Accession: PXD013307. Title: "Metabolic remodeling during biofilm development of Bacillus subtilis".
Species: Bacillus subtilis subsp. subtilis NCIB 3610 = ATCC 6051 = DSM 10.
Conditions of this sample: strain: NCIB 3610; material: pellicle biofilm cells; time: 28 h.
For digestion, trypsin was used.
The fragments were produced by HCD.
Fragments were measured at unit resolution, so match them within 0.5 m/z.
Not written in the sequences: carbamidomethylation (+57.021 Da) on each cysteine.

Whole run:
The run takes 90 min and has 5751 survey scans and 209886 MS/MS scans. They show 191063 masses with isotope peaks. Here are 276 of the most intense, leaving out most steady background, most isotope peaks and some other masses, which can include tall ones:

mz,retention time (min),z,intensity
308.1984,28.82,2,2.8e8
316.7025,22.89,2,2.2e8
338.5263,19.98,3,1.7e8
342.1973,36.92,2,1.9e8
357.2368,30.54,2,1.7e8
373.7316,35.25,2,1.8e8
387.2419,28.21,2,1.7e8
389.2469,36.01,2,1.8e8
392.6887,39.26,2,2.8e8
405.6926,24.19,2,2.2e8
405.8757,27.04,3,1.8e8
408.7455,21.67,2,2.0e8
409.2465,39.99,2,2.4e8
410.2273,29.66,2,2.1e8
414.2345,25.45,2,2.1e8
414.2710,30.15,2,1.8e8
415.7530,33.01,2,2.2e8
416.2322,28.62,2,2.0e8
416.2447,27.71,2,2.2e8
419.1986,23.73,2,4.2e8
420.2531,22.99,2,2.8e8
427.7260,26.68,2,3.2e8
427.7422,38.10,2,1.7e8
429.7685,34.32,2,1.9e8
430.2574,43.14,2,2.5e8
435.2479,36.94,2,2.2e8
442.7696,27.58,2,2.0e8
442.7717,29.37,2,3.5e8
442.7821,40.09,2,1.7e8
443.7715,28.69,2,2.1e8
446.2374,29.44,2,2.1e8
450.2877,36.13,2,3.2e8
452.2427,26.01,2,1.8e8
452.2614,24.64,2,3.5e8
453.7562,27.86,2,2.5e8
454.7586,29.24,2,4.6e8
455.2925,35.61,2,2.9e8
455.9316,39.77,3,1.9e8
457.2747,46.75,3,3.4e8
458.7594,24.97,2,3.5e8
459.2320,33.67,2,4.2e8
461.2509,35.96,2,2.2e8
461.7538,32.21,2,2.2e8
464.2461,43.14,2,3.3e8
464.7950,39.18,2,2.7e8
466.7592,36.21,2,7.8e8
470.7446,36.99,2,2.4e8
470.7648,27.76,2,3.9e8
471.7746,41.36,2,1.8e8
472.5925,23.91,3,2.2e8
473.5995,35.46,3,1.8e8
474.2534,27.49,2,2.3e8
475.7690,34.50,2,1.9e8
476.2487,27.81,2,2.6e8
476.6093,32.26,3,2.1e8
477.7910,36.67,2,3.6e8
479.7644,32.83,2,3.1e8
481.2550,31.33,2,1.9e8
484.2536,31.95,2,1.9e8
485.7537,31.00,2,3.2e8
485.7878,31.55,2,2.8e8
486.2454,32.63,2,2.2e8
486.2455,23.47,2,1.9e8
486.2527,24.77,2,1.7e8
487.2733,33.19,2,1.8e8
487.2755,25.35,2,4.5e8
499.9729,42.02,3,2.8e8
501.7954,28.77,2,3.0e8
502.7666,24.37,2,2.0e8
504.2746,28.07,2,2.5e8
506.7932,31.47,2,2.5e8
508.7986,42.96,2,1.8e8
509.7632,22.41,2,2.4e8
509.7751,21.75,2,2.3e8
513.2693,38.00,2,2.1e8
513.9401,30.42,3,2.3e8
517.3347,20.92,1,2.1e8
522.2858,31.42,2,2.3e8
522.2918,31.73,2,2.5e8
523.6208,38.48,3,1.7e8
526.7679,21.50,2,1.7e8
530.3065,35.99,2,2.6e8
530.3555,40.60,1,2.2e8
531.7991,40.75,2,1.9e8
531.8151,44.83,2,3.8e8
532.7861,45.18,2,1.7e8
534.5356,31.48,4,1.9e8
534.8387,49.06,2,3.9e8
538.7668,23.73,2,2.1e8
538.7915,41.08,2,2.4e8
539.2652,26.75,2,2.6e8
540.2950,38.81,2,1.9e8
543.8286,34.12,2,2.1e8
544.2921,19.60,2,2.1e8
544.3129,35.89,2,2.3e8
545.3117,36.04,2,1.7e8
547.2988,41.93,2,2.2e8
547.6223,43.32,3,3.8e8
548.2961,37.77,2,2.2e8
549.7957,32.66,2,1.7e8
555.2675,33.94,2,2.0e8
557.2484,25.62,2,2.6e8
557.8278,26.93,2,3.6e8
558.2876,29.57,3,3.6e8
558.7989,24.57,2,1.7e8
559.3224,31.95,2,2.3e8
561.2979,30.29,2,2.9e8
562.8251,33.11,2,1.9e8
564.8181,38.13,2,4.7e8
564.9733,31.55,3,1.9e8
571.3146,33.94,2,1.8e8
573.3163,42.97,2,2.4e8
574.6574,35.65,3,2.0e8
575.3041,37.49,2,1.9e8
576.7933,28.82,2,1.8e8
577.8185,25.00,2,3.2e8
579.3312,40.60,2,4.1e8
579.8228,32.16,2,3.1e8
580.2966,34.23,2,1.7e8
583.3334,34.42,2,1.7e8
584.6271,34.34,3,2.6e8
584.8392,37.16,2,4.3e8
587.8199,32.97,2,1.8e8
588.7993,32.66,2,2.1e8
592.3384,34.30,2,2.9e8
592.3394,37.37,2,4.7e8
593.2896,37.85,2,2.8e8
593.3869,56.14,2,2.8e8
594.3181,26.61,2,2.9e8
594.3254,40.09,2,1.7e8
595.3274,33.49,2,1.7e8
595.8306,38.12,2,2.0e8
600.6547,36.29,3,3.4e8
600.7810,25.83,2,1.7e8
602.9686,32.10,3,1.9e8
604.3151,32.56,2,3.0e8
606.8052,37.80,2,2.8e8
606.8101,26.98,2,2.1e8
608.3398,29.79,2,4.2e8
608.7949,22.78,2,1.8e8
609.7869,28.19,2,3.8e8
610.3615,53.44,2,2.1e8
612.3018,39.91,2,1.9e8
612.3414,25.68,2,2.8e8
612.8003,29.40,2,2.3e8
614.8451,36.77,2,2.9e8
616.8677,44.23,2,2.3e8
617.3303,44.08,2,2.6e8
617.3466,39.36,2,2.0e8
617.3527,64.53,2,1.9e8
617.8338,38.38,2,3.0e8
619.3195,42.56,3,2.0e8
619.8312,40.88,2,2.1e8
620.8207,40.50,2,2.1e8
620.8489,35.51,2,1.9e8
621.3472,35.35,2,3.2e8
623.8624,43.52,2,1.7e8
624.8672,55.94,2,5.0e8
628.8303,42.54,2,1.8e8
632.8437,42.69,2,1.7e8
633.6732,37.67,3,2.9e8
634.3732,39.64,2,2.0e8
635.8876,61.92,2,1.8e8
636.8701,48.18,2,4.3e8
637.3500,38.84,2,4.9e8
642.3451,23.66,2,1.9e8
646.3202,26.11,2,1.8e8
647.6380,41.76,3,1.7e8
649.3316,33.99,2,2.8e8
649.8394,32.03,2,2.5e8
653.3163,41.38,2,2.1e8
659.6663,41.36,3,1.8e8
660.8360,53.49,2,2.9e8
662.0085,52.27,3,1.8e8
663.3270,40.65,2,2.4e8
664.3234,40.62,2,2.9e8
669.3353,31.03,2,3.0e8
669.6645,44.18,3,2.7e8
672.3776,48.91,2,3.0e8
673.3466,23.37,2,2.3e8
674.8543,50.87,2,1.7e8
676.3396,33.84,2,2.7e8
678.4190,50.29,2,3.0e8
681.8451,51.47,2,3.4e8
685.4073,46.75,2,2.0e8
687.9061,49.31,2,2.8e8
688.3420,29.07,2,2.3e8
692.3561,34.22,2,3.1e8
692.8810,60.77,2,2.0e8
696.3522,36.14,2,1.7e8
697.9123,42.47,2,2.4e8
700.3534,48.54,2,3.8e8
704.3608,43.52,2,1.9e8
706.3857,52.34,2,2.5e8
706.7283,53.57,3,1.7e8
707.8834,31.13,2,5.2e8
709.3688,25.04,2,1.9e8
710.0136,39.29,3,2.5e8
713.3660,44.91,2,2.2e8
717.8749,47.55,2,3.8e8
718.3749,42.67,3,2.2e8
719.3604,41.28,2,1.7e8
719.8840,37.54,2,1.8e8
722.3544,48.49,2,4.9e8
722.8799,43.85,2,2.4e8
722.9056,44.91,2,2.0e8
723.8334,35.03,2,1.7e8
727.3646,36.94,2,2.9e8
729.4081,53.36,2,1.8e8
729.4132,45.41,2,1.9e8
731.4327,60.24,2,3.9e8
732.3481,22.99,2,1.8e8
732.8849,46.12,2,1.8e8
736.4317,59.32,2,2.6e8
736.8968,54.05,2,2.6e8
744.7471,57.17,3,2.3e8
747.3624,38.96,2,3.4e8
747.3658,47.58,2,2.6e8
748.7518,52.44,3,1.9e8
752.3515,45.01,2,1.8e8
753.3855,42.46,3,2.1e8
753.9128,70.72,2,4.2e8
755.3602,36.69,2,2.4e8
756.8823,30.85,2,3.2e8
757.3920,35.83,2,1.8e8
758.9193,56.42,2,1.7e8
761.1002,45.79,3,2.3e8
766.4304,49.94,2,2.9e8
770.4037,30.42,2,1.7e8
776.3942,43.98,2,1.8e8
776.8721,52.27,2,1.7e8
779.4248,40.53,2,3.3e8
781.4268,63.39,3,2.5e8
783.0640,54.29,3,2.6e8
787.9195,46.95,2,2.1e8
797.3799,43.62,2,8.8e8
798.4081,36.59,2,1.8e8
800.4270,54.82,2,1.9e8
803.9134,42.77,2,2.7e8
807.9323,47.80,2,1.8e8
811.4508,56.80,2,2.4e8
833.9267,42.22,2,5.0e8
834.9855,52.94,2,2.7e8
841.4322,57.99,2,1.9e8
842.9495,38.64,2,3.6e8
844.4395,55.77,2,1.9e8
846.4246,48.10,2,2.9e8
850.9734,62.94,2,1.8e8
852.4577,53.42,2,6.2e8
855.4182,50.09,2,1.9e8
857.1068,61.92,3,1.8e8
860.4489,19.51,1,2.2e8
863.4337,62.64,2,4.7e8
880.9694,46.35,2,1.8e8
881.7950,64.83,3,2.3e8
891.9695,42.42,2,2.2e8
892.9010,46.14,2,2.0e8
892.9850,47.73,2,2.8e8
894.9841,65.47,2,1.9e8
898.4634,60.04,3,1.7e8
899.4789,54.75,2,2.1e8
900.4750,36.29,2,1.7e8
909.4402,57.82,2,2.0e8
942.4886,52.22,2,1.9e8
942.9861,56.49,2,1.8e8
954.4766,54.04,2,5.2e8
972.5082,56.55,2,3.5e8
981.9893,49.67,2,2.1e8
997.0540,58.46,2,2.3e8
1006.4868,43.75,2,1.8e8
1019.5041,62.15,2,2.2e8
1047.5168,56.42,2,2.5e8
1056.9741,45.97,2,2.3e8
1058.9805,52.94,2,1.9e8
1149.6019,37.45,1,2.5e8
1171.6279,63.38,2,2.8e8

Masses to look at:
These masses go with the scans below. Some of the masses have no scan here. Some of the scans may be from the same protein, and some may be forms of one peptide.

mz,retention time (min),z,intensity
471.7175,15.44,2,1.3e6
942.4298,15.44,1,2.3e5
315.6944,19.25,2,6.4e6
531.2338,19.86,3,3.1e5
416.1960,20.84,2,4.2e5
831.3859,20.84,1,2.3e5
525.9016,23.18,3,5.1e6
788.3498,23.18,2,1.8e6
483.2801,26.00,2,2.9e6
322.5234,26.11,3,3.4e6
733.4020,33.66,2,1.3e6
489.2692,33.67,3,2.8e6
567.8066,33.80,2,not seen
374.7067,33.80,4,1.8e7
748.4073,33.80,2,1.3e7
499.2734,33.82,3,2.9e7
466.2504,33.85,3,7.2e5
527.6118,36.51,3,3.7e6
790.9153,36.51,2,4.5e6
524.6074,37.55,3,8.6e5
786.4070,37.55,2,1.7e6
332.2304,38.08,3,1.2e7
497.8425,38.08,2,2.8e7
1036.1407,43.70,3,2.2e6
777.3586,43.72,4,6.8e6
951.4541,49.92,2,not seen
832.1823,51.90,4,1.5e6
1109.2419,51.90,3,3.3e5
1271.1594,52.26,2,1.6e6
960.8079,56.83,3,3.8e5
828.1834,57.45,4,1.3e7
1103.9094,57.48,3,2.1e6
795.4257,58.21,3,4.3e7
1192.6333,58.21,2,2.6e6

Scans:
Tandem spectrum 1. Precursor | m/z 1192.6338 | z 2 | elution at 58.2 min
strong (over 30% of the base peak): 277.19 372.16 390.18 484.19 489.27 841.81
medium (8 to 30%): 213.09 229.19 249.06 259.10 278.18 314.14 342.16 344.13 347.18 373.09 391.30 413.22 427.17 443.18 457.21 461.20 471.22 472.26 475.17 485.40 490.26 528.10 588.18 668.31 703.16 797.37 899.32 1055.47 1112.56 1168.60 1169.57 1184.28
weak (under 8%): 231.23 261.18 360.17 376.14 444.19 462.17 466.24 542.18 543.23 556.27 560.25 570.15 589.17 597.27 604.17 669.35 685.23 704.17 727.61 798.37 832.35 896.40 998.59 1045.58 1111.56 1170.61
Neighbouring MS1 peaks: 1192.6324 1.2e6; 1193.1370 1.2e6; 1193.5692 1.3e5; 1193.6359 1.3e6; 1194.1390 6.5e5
Assignment: EFIVVDPMLATGGSAVEAIHSLK
Estimated confidence: firm, 99%
Annotation:
* 390.18 = b3
* 277.19 = b2
* 489.27 = b4
* 841.81 = y17++
* 372.16 = b3-H2O
* 484.19 = y4
* 391.30 = b3 13C
* 1168.60 = y12
* 471.22 = b4-H2O
* 461.20 = a4
* 249.06 = a2
* 490.26 = b4 13C
* 668.31 = y6
* 588.18 = b5
* 347.18 = y3
* 703.16 = b6
* 797.37 = y7
* 373.09 = b3-H2O 13C
* 472.26 = b4-H2O 13C
* 259.10 = b2-H2O
* 597.27 = y5
* 1111.56 = y11
* 570.15 = b5-H2O
* 832.35 = y17-H2O++
* 669.35 = y6 13C
* 896.40 = y8
* 556.27 = y11++
* 798.37 = y7 13C
* 1045.58 = y21-H2O++
* 704.17 = b6 13C
* 560.25 = a5
* 685.23 = b6-H2O
* 466.24 = y4-H2O

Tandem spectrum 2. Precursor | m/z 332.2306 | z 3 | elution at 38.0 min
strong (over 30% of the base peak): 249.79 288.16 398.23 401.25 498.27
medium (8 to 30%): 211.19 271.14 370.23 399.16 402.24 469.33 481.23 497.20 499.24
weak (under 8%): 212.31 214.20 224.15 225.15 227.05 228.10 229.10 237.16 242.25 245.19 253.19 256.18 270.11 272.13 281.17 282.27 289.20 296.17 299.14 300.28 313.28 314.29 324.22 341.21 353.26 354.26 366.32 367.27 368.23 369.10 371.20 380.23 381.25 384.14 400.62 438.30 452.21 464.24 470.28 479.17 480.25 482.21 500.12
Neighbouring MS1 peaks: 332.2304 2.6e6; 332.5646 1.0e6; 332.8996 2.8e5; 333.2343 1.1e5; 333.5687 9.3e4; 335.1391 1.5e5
Assignment: KLGVVPILR
Estimated confidence: firm, 99%
Annotation:
* 498.27 = y4
* 398.23 = b4
* 401.25 = y3
* 249.79 = y4++
* 288.16 = y2
* 499.24 = y4 13C
* 497.20 = b5
* 271.14 = a3 or y2-NH3
* 399.16 = b4 13C
* 481.23 = y4-NH3
* 402.24 = y3 13C
* 225.15 = b2-NH3
* 270.11 = y2-H2O
* 224.15 = b2-H2O
* 380.23 = b4-H2O
* 482.21 = y4-NH3 13C

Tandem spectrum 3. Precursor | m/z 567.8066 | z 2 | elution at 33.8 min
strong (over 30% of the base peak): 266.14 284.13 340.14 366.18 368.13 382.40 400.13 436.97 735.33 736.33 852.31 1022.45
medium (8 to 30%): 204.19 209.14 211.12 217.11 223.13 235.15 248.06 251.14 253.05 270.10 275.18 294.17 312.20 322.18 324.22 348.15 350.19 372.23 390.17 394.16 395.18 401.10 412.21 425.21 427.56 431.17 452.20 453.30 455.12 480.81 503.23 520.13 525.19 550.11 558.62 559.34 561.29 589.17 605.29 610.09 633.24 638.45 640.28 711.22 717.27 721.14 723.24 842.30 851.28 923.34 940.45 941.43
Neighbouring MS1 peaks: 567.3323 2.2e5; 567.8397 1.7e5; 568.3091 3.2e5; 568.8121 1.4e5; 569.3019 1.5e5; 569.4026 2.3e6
Assignment: FDHPLIQHK
Estimated confidence: firm, 99%
Annotation:
* 735.33 = y6
* 400.13 = b3
* 436.97 = y7++
* 266.14 = y2-H2O
* 284.13 = y2
* 368.13 = y6++
* 736.33 = y6 13C
* 235.15 = a2
* 525.19 = y4
* 372.23 = a3
* 851.28 = b7
* 395.18 = y3-NH3
* 394.16 = y3-H2O
* 412.21 = y3
* 558.62 = parent-H2O++
* 638.45 = y5
* 401.10 = b3 13C
* 723.24 = b6
* 610.09 = b5

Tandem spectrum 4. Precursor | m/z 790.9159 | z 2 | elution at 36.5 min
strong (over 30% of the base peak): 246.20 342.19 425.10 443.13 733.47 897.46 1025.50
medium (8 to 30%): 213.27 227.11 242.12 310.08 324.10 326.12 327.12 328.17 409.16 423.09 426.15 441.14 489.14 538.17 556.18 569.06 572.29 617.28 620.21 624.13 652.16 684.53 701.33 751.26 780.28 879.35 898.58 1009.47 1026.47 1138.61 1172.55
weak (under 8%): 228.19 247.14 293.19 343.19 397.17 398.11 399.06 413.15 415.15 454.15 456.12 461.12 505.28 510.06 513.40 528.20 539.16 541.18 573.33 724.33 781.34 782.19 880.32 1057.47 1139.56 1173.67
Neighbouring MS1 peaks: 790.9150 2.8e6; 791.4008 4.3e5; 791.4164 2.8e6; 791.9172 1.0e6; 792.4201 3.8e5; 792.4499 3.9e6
Assignment: DPETLKPVEYYVK
Estimated confidence: firm, 99%
Annotation:
* 897.46 = y7
* 733.47 = y12++
* 425.10 = b4-H2O
* 443.13 = b4
* 246.20 = y2
* 1025.50 = y8
* 342.19 = b3
* 538.17 = b5-H2O
* 572.29 = y4
* 898.58 = y7 13C
* 409.16 = y3
* 556.18 = b5
* 1138.61 = y9
* 324.10 = b3-H2O
* 1172.55 = b10
* 1009.47 = b9
* 1026.47 = y8 13C
* 879.35 = y7-H2O
* 701.33 = y5
* 426.15 = b4-H2O 13C
* 1139.56 = y9 13C
* 513.40 = y8++
* 528.20 = a5
* 415.15 = a4
* 724.33 = y12-H2O++
* 781.34 = b7
* 573.33 = y4 13C
* 1173.67 = b10 13C
* 880.32 = y7-H2O 13C

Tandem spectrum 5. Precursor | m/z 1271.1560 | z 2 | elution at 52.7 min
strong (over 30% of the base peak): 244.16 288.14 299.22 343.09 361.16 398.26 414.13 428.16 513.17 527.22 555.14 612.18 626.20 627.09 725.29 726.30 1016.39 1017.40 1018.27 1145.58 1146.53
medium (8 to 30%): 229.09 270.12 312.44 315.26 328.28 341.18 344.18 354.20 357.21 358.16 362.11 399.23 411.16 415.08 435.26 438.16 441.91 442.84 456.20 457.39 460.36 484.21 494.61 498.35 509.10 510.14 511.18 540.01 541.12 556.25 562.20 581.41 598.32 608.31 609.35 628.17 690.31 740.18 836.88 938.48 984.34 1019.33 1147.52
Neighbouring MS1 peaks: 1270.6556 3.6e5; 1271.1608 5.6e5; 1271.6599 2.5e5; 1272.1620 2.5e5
Assignment: unidentified

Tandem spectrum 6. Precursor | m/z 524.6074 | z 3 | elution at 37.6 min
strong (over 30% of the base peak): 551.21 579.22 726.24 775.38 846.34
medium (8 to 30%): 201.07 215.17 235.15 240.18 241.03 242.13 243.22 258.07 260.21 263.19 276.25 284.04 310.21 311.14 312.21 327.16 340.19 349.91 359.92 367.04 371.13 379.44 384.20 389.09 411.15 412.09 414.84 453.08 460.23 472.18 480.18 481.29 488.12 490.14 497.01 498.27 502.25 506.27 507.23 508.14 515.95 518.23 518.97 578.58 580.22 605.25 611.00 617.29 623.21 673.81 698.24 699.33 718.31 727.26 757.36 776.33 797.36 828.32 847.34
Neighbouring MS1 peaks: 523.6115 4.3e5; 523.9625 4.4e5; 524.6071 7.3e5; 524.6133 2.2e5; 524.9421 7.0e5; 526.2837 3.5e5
Assignment: TRYSAFAGTDLELK
Estimated confidence: firm, 99%
Annotation:
* 579.22 = b5
* 726.24 = b6
* 775.38 = y7
* 551.21 = a5
* 846.34 = y8
* 260.21 = y2
* 580.22 = b5 13C
* 617.29 = y5
* 502.25 = y4
* 718.31 = y6
* 727.26 = b6 13C
* 371.13 = y3-H2O
* 847.34 = y8 13C
* 776.33 = y7 13C
* 258.07 = b2
* 241.03 = b2-NH3
* 797.36 = b7
* 490.14 = b4-H2O
* 389.09 = y3

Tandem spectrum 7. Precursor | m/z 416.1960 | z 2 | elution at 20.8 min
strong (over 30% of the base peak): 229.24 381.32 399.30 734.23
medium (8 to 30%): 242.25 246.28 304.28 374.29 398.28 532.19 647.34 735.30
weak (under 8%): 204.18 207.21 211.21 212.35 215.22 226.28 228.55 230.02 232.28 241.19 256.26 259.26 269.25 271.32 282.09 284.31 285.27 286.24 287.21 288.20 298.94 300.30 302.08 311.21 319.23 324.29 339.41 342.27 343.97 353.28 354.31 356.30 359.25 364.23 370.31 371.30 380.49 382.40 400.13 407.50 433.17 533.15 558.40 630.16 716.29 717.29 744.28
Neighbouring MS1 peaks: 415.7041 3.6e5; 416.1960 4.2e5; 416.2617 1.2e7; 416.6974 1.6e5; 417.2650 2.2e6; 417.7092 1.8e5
Assignment: PSDVEER
Estimated confidence: firm, 99%
Annotation:
* 399.30 = b4
* 734.23 = y6
* 381.32 = b4-H2O
* 647.34 = y5
* 532.19 = y4
* 304.28 = y2
* 735.30 = y6 13C
* 300.30 = b3
* 433.17 = y3
* 382.40 = b4-H2O 13C
* 716.29 = y6-H2O
* 286.24 = y2-H2O
* 371.30 = a4
* 533.15 = y4 13C
* 400.13 = b4 13C
* 717.29 = y6-H2O 13C

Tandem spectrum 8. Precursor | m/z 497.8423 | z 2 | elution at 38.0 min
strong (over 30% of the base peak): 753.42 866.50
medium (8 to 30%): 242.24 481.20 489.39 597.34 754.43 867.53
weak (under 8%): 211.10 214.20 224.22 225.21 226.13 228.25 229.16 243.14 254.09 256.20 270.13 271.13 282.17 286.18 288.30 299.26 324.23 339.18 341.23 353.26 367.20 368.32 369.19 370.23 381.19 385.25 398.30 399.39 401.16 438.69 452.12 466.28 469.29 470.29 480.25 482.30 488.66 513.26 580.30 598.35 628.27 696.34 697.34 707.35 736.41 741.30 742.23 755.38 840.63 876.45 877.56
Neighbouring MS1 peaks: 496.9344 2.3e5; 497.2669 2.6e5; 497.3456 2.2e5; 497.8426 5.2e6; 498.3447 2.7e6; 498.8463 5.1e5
Assignment: KLGVVPILR
Estimated confidence: firm, 99%
Annotation:
* 753.42 = y7
* 866.50 = y8
* 754.43 = y7 13C
* 597.34 = y5
* 867.53 = y8 13C
* 481.20 = y4-NH3
* 242.24 = b2
* 696.34 = y6
* 224.22 = b2-H2O
* 469.29 = a5
* 598.35 = y5 13C
* 370.23 = a4
* 398.30 = b4
* 214.20 = a2
* 270.13 = y2-H2O
* 381.19 = b4-NH3
* 697.34 = y6 13C
* 482.30 = y4-NH3 13C

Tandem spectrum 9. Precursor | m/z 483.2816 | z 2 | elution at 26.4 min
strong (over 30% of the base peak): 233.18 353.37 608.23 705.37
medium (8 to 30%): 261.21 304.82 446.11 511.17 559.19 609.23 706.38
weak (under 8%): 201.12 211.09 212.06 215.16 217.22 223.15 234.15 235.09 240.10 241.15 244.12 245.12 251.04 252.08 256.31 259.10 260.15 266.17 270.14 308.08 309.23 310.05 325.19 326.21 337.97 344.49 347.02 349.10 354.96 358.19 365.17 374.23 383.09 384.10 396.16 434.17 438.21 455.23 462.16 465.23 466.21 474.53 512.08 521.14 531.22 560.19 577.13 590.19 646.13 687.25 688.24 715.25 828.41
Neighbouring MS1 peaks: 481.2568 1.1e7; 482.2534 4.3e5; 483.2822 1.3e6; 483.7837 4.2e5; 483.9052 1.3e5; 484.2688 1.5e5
Assignment: LFPPHNIK
Estimated confidence: firm, 98%
Annotation:
* 353.37 = y6++
* 705.37 = y6
* 233.18 = a2
* 608.23 = y5
* 706.38 = b6
* 511.17 = y4
* 304.82 = y5++
* 261.21 = b2
* 609.23 = y5 13C
* 374.23 = y3
* 512.08 = y4 13C
* 260.15 = y2
* 358.19 = b3
* 455.23 = b4

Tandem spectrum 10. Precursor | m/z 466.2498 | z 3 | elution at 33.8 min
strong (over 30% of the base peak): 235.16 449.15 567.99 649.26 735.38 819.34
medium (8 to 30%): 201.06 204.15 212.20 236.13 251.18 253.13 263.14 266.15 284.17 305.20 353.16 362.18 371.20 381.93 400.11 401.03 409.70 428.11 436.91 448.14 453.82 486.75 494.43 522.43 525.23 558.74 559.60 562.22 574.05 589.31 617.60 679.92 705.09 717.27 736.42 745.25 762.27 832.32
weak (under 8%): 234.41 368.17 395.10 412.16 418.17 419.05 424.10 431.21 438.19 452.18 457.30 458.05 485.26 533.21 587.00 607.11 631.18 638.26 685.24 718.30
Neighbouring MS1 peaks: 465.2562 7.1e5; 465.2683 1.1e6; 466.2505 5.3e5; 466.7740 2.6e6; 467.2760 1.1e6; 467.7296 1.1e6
Compared with scan 3, this peptide measures about 262.13 Da heavier. Shared peaks include that scan's y2, y5, y6 and y6++. Shifted by that mass, divided by the ion's charge: scan 3's y7++ to 567.99 (y9++ here).
Assignment: YVFDHPLIQHK
Estimated confidence: firm, 99%
Annotation:
* 235.16 = a2
* 567.99 = y9++
* 735.38 = y6
* 436.91 = y7++ or b7++
* 284.17 = y2
* 736.42 = y6 13C
* 266.15 = y2-H2O
* 263.14 = b2
* 494.43 = y8++
* 525.23 = y4 or b4
* 368.17 = y6++
* 395.10 = y3-NH3
* 638.26 = y5

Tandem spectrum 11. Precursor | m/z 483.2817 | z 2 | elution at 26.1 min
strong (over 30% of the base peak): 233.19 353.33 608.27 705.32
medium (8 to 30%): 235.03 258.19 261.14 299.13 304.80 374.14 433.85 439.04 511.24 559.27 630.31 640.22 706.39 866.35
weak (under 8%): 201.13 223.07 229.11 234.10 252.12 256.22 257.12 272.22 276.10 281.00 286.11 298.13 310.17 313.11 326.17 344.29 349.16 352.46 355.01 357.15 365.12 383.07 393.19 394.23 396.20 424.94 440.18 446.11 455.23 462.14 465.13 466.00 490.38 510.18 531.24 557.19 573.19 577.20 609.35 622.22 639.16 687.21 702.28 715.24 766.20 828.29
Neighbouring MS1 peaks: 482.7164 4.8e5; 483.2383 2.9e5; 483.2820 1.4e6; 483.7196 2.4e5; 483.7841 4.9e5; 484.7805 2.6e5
Same precursor as scan 9 and at about the same time. Recurring here: scan 9's b2, b4, y3, y4, y5, y5++, y6 and y6++.
Assignment: LFPPHNIK
Estimated confidence: firm, 98%
Annotation:
* 353.33 = y6++
* 705.32 = y6
* 233.19 = a2
* 608.27 = y5
* 511.24 = y4
* 304.80 = y5++
* 261.14 = b2
* 374.14 = y3
* 609.35 = y5 13C
* 357.15 = y3-NH3
* 455.23 = b4

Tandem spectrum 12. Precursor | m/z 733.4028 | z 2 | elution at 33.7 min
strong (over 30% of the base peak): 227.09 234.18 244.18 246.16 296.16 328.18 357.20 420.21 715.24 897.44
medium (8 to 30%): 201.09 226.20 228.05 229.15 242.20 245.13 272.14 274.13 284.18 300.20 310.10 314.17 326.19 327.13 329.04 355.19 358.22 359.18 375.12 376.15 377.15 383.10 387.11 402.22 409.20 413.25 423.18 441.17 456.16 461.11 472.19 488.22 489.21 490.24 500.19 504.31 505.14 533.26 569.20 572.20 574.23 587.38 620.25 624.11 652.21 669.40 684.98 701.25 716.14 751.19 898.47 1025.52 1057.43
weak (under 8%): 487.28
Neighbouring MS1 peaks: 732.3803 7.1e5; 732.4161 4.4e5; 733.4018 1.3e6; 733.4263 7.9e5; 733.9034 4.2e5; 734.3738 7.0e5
Relative to scan 4, this peptide measures about 115.03 Da lighter. Shared peaks include that scan's y2, y3, y4, y5, y7 and y8. Shifted by that mass: that scan's b3 to 227.09 (b2 here), b4 to 328.18 (b3 here), b5 to 441.17 (b4 here).
Assignment: PETLKPVEYYVK
Estimated confidence: firm, 99%
Annotation:
* 897.44 = y7
* 328.18 = b3
* 227.09 = b2
* 246.16 = y2
* 310.10 = b3-H2O
* 569.20 = b5
* 423.18 = b4-H2O
* 441.17 = b4
* 1025.52 = y8
* 409.20 = y3
* 413.25 = a4
* 898.47 = y7 13C
* 572.20 = y4
* 300.20 = a3
* 701.25 = y5
* 684.98 = y11++

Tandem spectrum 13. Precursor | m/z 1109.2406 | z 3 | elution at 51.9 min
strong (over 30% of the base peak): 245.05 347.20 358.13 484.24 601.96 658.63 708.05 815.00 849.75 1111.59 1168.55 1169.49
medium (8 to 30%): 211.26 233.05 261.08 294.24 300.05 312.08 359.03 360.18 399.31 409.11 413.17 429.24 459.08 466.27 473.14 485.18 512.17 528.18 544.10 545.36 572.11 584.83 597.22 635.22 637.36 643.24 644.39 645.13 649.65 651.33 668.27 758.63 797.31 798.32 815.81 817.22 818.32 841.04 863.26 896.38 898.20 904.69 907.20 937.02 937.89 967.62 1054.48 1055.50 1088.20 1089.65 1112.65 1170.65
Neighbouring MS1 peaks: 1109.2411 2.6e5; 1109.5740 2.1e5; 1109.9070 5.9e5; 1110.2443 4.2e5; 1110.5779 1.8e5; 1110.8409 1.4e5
Relative to scan 1, the neutral mass is about 941.45 Da heavier. Recurring here: scan 1's y3, y4, y5, y6, y7, y8, y11 and y12.
Assignment: LPSDVEEREFIVVDPM[Oxidation]LATGGSAVEAIHSLK
Estimated confidence: firm, 99%
Annotation:
* 849.75 = y17++
* 484.24 = y4
* 1168.55 = y12
* 601.96 = b10++
* 708.05 = b12++
* 1169.49 = y12 13C
* 815.00 = b14++
* 658.63 = b11++
* 1111.59 = y11
* 347.20 = y3
* 896.38 = y8
* 967.62 = y9
* 797.31 = y7
* 651.33 = y6-NH3
* 668.27 = y6
* 485.18 = y4 13C
* 597.22 = y5
* 512.17 = b5
* 1054.48 = y10
* 466.27 = y4-H2O
* 1112.65 = y11 13C
* 798.32 = y7 13C
* 584.83 = y12++
* 937.02 = b16++
* 863.26 = b15++
* 635.22 = y13++
* 413.17 = b4
* 399.31 = y7++
* 211.26 = b2
* 907.20 = y18++

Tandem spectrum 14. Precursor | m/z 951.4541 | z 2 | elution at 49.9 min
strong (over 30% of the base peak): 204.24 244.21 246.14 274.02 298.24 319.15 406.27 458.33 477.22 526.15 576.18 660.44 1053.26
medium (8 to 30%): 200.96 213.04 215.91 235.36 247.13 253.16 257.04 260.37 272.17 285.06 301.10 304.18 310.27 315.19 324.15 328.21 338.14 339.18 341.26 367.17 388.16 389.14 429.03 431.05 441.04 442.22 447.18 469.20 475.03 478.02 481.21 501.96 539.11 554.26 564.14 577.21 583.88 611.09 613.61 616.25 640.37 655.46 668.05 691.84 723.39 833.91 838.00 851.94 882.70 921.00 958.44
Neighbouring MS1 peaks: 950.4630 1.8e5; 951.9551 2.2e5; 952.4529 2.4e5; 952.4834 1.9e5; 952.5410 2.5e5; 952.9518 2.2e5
Assignment: ALICIDYTNDFVASDGK
Estimated confidence: firm, 99%
Annotation:
* 477.22 = y5
* 458.33 = b4
* 1053.26 = y10
* 298.24 = b3
* 406.27 = y4
* 576.18 = y6
* 204.24 = y2
* 319.15 = y3
* 723.39 = y7
* 389.14 = y4-NH3
* 478.02 = y5 13C
* 388.16 = y4-H2O

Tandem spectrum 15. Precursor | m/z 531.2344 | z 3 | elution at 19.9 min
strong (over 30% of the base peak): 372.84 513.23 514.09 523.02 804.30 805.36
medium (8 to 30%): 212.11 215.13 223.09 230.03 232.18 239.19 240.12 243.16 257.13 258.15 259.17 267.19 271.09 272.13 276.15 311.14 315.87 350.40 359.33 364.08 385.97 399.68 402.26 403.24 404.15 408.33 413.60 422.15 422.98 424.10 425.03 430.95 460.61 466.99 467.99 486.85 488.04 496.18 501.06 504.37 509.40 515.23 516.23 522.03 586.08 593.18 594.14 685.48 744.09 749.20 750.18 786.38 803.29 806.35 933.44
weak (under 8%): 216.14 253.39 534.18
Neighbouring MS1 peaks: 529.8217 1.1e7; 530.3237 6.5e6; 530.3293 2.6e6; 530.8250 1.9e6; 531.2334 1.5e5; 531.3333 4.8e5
Assignment: HEHEPNVYYM[Oxidation]EK
Estimated confidence: firm, 99%
Annotation:
* 372.84 = b6++
* 267.19 = b4++ or b2
* 586.08 = y4
* 749.20 = y5
* 422.98 = y3
* 422.15 = b7++
* 276.15 = y2
* 744.09 = b6

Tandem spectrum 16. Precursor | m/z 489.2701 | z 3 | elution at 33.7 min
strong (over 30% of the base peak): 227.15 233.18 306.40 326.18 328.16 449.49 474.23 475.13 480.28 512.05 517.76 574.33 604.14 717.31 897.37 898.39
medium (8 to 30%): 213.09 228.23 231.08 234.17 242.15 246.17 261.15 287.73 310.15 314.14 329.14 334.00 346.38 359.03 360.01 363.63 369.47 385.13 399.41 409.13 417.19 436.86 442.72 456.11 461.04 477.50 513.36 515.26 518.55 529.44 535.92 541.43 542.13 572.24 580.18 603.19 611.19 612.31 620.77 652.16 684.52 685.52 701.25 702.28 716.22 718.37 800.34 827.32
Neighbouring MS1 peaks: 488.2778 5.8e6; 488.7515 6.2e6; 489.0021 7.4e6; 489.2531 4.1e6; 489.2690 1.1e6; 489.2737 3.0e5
Same neutral mass as scan 12, in a different charge state and at about the same time. Shared peaks include scan 12's b2, b3, y2, y3, y4, y5 and y7.
Assignment: PETLKPVEYYVK
Estimated confidence: firm, 99%
Annotation:
* 897.37 = y7
* 328.16 = b3
* 449.49 = y7++
* 227.15 = b2
* 246.17 = y2
* 529.44 = b9++
* 701.25 = y5
* 409.13 = y3
* 334.00 = b6++
* 513.36 = y8++
* 310.15 = b3-H2O
* 800.34 = y6
* 572.24 = y4

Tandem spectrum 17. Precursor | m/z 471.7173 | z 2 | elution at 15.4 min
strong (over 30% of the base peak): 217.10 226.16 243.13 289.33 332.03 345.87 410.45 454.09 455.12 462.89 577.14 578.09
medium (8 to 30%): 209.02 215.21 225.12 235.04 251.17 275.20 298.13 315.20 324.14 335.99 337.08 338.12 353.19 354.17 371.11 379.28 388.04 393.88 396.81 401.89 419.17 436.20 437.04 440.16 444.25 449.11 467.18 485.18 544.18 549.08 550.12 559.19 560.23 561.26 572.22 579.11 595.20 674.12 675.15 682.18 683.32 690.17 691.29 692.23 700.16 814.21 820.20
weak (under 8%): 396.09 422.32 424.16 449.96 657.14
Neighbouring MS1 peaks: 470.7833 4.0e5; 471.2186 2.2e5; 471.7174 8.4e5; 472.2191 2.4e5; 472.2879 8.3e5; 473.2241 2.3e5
Assignment: QNQSHIES
Estimated confidence: firm, 99%
Annotation:
* 462.89 = parent-H2O++
* 577.14 = b5-H2O
* 243.13 = b2
* 226.16 = b2-NH3
* 225.12 = b2-H2O
* 691.29 = b6-NH3
* 595.20 = b5
* 572.22 = y5
* 353.19 = b3-H2O
* 485.18 = y4
* 215.21 = a2
* 235.04 = y2
* 700.16 = y6
* 814.21 = y7
* 371.11 = b3
* 692.23 = b6-NH3 13C
* 440.16 = b4-H2O

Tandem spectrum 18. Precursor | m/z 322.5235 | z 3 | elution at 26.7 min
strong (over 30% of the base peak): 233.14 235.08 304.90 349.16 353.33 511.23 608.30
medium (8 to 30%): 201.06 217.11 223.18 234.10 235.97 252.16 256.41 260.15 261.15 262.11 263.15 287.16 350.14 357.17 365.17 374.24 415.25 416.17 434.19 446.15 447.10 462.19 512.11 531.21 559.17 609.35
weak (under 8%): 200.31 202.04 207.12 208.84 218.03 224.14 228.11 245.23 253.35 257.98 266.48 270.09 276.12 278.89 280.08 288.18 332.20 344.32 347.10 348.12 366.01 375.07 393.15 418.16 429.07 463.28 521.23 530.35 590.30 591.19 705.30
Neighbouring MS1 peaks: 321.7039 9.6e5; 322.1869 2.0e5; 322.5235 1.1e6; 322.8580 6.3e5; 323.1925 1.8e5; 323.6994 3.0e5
The same neutral mass as scan 9, at another charge and at about the same time. The peaks in common include that scan's b2, y2, y3, y4, y5, y5++, y6 and y6++.
Assignment: LFPPHNIK
Estimated confidence: firm, 98%
Annotation:
* 304.90 = y5++
* 608.30 = y5
* 233.14 = a2
* 353.33 = y6++
* 511.23 = y4
* 609.35 = y5 13C
* 374.24 = y3
* 357.17 = y3-NH3
* 512.11 = y4 13C
* 256.41 = y4++
* 261.15 = b2
* 260.15 = y2
* 375.07 = y3 13C
* 705.30 = y6

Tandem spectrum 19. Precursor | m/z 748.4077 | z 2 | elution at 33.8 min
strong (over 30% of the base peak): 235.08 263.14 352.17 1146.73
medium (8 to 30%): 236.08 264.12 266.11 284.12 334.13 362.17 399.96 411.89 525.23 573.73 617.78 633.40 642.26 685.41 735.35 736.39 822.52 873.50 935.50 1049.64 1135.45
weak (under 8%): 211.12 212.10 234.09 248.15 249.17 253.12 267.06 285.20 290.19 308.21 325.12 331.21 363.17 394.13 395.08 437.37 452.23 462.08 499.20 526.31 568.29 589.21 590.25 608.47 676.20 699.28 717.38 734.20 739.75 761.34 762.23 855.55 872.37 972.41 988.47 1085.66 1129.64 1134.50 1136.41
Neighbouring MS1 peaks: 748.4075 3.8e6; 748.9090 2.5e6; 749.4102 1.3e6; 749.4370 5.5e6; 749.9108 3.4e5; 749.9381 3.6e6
Against scan 10, this peptide measures about 99.07 Da heavier. Shared peaks include scan 10's y2 and y6. Shifted by that mass, divided by the ion's charge: that scan's b2 to 362.17 (b3 here), y9++ to 617.78 (y10++ here).
Assignment: VYVFDHPLIQHK
Estimated confidence: firm, 99%
Annotation:
* 235.08 = a2
* 263.14 = b2
* 735.35 = y6
* 284.12 = y2
* 362.17 = b3
* 266.11 = y2-H2O
* 334.13 = a3
* 525.23 = y4
* 617.78 = y10++
* 395.08 = y3-NH3
* 872.37 = y7
* 761.34 = b6
* 526.31 = y4 13C
* 394.13 = y3-H2O
* 717.38 = y6-H2O
* 363.17 = b3 13C
* 1134.50 = y9

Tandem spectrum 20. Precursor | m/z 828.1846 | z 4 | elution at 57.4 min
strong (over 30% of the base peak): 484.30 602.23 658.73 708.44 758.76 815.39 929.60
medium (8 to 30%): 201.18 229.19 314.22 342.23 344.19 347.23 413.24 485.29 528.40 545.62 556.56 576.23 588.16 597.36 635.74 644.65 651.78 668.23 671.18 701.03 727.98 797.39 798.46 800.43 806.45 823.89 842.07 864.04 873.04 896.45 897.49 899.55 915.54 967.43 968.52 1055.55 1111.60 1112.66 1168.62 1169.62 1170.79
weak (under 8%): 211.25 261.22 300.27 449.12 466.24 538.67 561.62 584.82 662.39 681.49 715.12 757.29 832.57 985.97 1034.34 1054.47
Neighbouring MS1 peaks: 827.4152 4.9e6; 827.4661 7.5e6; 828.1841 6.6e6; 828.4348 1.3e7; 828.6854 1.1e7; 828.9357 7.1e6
Against scan 13, the neutral mass is about 15.99 Da lighter. Recurring here: that scan's y5, y6, y7, y8, y9, y11, y12 and y12++.
Assignment: LPSDVEEREFIVVDPMLATGGSAVEAIHSLK
Estimated confidence: firm, 99%
Annotation:
* 815.39 = b14++
* 602.23 = b10++
* 658.73 = b11++
* 484.30 = y4
* 1168.62 = y12
* 797.39 = y7
* 1169.62 = y12 13C
* 528.40 = b9++
* 896.45 = y8
* 668.23 = y6
* 967.43 = y9
* 347.23 = y3
* 897.49 = y8 13C
* 1111.60 = y11
* 798.46 = y7 13C
* 823.89 = parent-H2O++++
* 1112.66 = y11 13C
* 1055.55 = b9
* 413.24 = b4
* 597.36 = y5
* 485.29 = y4 13C
* 968.52 = y9 13C
* 584.82 = y12++
* 985.97 = b17++
* 211.25 = b2
* 561.62 = y17+++
* 832.57 = y17-H2O++
* 757.29 = b13++
* 466.24 = y4-H2O

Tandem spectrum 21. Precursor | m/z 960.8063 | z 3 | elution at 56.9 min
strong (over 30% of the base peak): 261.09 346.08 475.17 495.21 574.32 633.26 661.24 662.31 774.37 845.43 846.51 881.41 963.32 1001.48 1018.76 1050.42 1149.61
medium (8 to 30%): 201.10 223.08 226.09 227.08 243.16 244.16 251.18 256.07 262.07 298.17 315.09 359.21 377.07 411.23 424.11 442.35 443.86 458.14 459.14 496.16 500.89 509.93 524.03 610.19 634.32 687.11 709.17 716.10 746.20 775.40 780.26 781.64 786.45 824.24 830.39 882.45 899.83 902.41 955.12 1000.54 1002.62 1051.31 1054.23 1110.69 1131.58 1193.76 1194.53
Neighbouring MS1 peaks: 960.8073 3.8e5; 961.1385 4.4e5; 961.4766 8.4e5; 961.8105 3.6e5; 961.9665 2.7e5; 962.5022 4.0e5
Assignment: [Gln->pyro-Glu]-QIGELHLAGVCTDICVLHTAVDAYNK
Estimated confidence: firm, 99%
Annotation:
* 661.24 = b6
* 1018.76 = y18++
* 261.09 = y2
* 774.37 = b7
* 1001.48 = b10
* 633.26 = a6
* 495.21 = y4
* 662.31 = b6 13C
* 845.43 = b8
* 574.32 = y15+++
* 881.41 = y8
* 411.23 = b4
* 509.93 = y9++
* 780.26 = y7
* 424.11 = y3
* 1054.23 = y19++
* 610.19 = y5
* 1193.76 = b22++
* 1131.58 = y10
* 775.40 = b7 13C
* 1002.62 = b10 13C
* 902.41 = b9
* 709.17 = y6
* 1000.54 = b18++ or y9-H2O
* 882.45 = y8 13C
* 1110.69 = y20++
* 824.24 = y22+++

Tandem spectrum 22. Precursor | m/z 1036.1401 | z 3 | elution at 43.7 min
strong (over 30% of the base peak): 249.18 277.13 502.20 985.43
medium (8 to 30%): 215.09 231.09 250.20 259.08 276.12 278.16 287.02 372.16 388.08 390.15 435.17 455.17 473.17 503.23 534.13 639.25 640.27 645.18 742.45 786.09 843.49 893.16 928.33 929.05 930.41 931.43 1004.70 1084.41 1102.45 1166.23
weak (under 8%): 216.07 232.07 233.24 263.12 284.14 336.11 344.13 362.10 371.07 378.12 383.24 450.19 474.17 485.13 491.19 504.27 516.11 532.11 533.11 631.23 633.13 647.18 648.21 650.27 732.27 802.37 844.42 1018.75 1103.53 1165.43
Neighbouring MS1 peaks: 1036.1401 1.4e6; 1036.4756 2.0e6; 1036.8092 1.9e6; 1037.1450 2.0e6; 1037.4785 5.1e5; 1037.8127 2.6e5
Assignment: EFITNGDYVVLAVDSHDEGDQYHPETR
Estimated confidence: firm, 99%
Annotation:
* 249.18 = a2
* 502.20 = y4
* 277.13 = b2
* 985.43 = y17++
* 930.41 = y7
* 276.12 = y2
* 503.23 = y4 13C
* 639.25 = y5
* 259.08 = b2-H2O or y2-NH3
* 1084.41 = y9-H2O or y19++
* 786.09 = y13++
* 473.17 = b4-H2O
* 742.45 = y12++
* 372.16 = b3-H2O
* 928.33 = y16++
* 893.16 = y15++
* 390.15 = b3
* 388.08 = y3-NH3
* 843.49 = y14++
* 931.43 = y7 13C
* 640.27 = y5 13C
* 1102.45 = y9
* 645.18 = b6-NH3
* 802.37 = y6
* 362.10 = a3
* 1165.43 = y20++
* 1103.53 = y9 13C
* 485.13 = y4-NH3
* 491.19 = b4
* 474.17 = b4-H2O 13C

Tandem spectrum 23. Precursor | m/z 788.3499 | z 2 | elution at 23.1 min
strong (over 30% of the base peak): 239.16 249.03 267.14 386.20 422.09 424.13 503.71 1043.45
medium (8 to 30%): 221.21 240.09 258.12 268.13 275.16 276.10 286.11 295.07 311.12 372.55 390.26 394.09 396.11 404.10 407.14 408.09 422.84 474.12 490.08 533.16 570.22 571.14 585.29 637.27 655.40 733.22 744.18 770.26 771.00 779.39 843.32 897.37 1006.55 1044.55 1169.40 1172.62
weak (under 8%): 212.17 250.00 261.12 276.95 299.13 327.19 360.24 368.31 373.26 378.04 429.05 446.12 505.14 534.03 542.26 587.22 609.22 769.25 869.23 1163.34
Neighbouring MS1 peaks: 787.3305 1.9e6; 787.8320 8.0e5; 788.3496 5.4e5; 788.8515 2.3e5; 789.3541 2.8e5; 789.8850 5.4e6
Relative to scan 15, this peptide measures about 16.00 Da lighter. The peaks in common include that scan's b6, b7++ and y2. Moved by the same mass: scan 15's y3 to 407.14, y4 to 570.22, y5 to 733.22.
Assignment: HEHEPNVYYMEK
Estimated confidence: firm, 99%
Annotation:
* 267.14 = b2
* 1043.45 = y8
* 386.20 = b3-H2O
* 249.03 = b2-H2O
* 503.71 = b8++
* 239.16 = a2
* 422.09 = b7++
* 276.10 = y2
* 407.14 = y3
* 258.12 = y2-H2O
* 533.16 = b4
* 570.22 = y4
* 733.22 = y5
* 843.32 = b7
* 585.29 = b9++
* 1044.55 = y8 13C
* 655.40 = y10++
* 779.39 = parent-H2O++
* 1172.62 = y9
* 1169.40 = b9
* 744.18 = b6
* 404.10 = b3
* 534.03 = b4 13C
* 587.22 = y9++
* 505.14 = a4

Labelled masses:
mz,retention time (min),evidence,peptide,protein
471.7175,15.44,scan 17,QNQSHIES,yubF
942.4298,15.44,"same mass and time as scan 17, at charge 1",QNQSHIES,yubF
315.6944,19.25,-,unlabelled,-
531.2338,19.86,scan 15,HEHEPNVYYM[Oxidation]EK,pncA
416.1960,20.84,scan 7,PSDVEER,upp
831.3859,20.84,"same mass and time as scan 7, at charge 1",PSDVEER,upp
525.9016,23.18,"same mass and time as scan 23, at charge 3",HEHEPNVYYMEK,pncA
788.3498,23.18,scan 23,HEHEPNVYYMEK,pncA
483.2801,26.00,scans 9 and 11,LFPPHNIK,pncA
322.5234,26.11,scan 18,LFPPHNIK,pncA
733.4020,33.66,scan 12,PETLKPVEYYVK,upp
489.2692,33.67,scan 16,PETLKPVEYYVK,upp
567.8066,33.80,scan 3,FDHPLIQHK,upp
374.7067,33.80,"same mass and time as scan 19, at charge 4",VYVFDHPLIQHK,upp
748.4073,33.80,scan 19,VYVFDHPLIQHK,upp
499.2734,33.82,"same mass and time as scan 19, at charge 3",VYVFDHPLIQHK,upp
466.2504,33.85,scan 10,YVFDHPLIQHK,upp
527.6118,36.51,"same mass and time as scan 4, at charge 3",DPETLKPVEYYVK,upp
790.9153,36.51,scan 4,DPETLKPVEYYVK,upp
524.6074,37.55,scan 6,TRYSAFAGTDLELK,pncA
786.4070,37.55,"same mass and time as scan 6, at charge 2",TRYSAFAGTDLELK,pncA
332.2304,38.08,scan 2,KLGVVPILR,upp
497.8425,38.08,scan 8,KLGVVPILR,upp
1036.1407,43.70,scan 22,EFITNGDYVVLAVDSHDEGDQYHPETR,pncA
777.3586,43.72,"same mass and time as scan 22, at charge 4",EFITNGDYVVLAVDSHDEGDQYHPETR,pncA
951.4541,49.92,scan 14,ALICIDYTNDFVASDGK,pncA
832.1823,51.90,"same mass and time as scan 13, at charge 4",LPSDVEEREFIVVDPM[Oxidation]LATGGSAVEAIHSLK,upp
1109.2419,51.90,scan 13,LPSDVEEREFIVVDPM[Oxidation]LATGGSAVEAIHSLK,upp
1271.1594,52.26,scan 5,unlabelled,-
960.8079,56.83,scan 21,[Gln->pyro-Glu]-QIGELHLAGVCTDICVLHTAVDAYNK,pncA
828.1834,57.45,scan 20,LPSDVEEREFIVVDPMLATGGSAVEAIHSLK,upp
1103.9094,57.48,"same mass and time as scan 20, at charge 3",LPSDVEEREFIVVDPMLATGGSAVEAIHSLK,upp
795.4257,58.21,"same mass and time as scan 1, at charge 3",EFIVVDPMLATGGSAVEAIHSLK,upp
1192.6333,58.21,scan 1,EFIVVDPMLATGGSAVEAIHSLK,upp

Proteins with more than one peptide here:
- Scans 1, 2, 3, 4, 7, 8, 10, 12, 13, 16, 19 and 20: 9 peptides of Uracil phosphoribosyltransferase (upp, P39149). These scans cover residues 4-15, 71-79 and 105-148 of its 209 residues.
- Scans 6, 9, 11, 14, 15, 18, 21, 22 and 23: 6 peptides of Uncharacterized isochorismatase family protein PncA (pncA, O32091). These scans cover residues 4-20, 40-74, 92-117 and 122-147 of its 183 residues.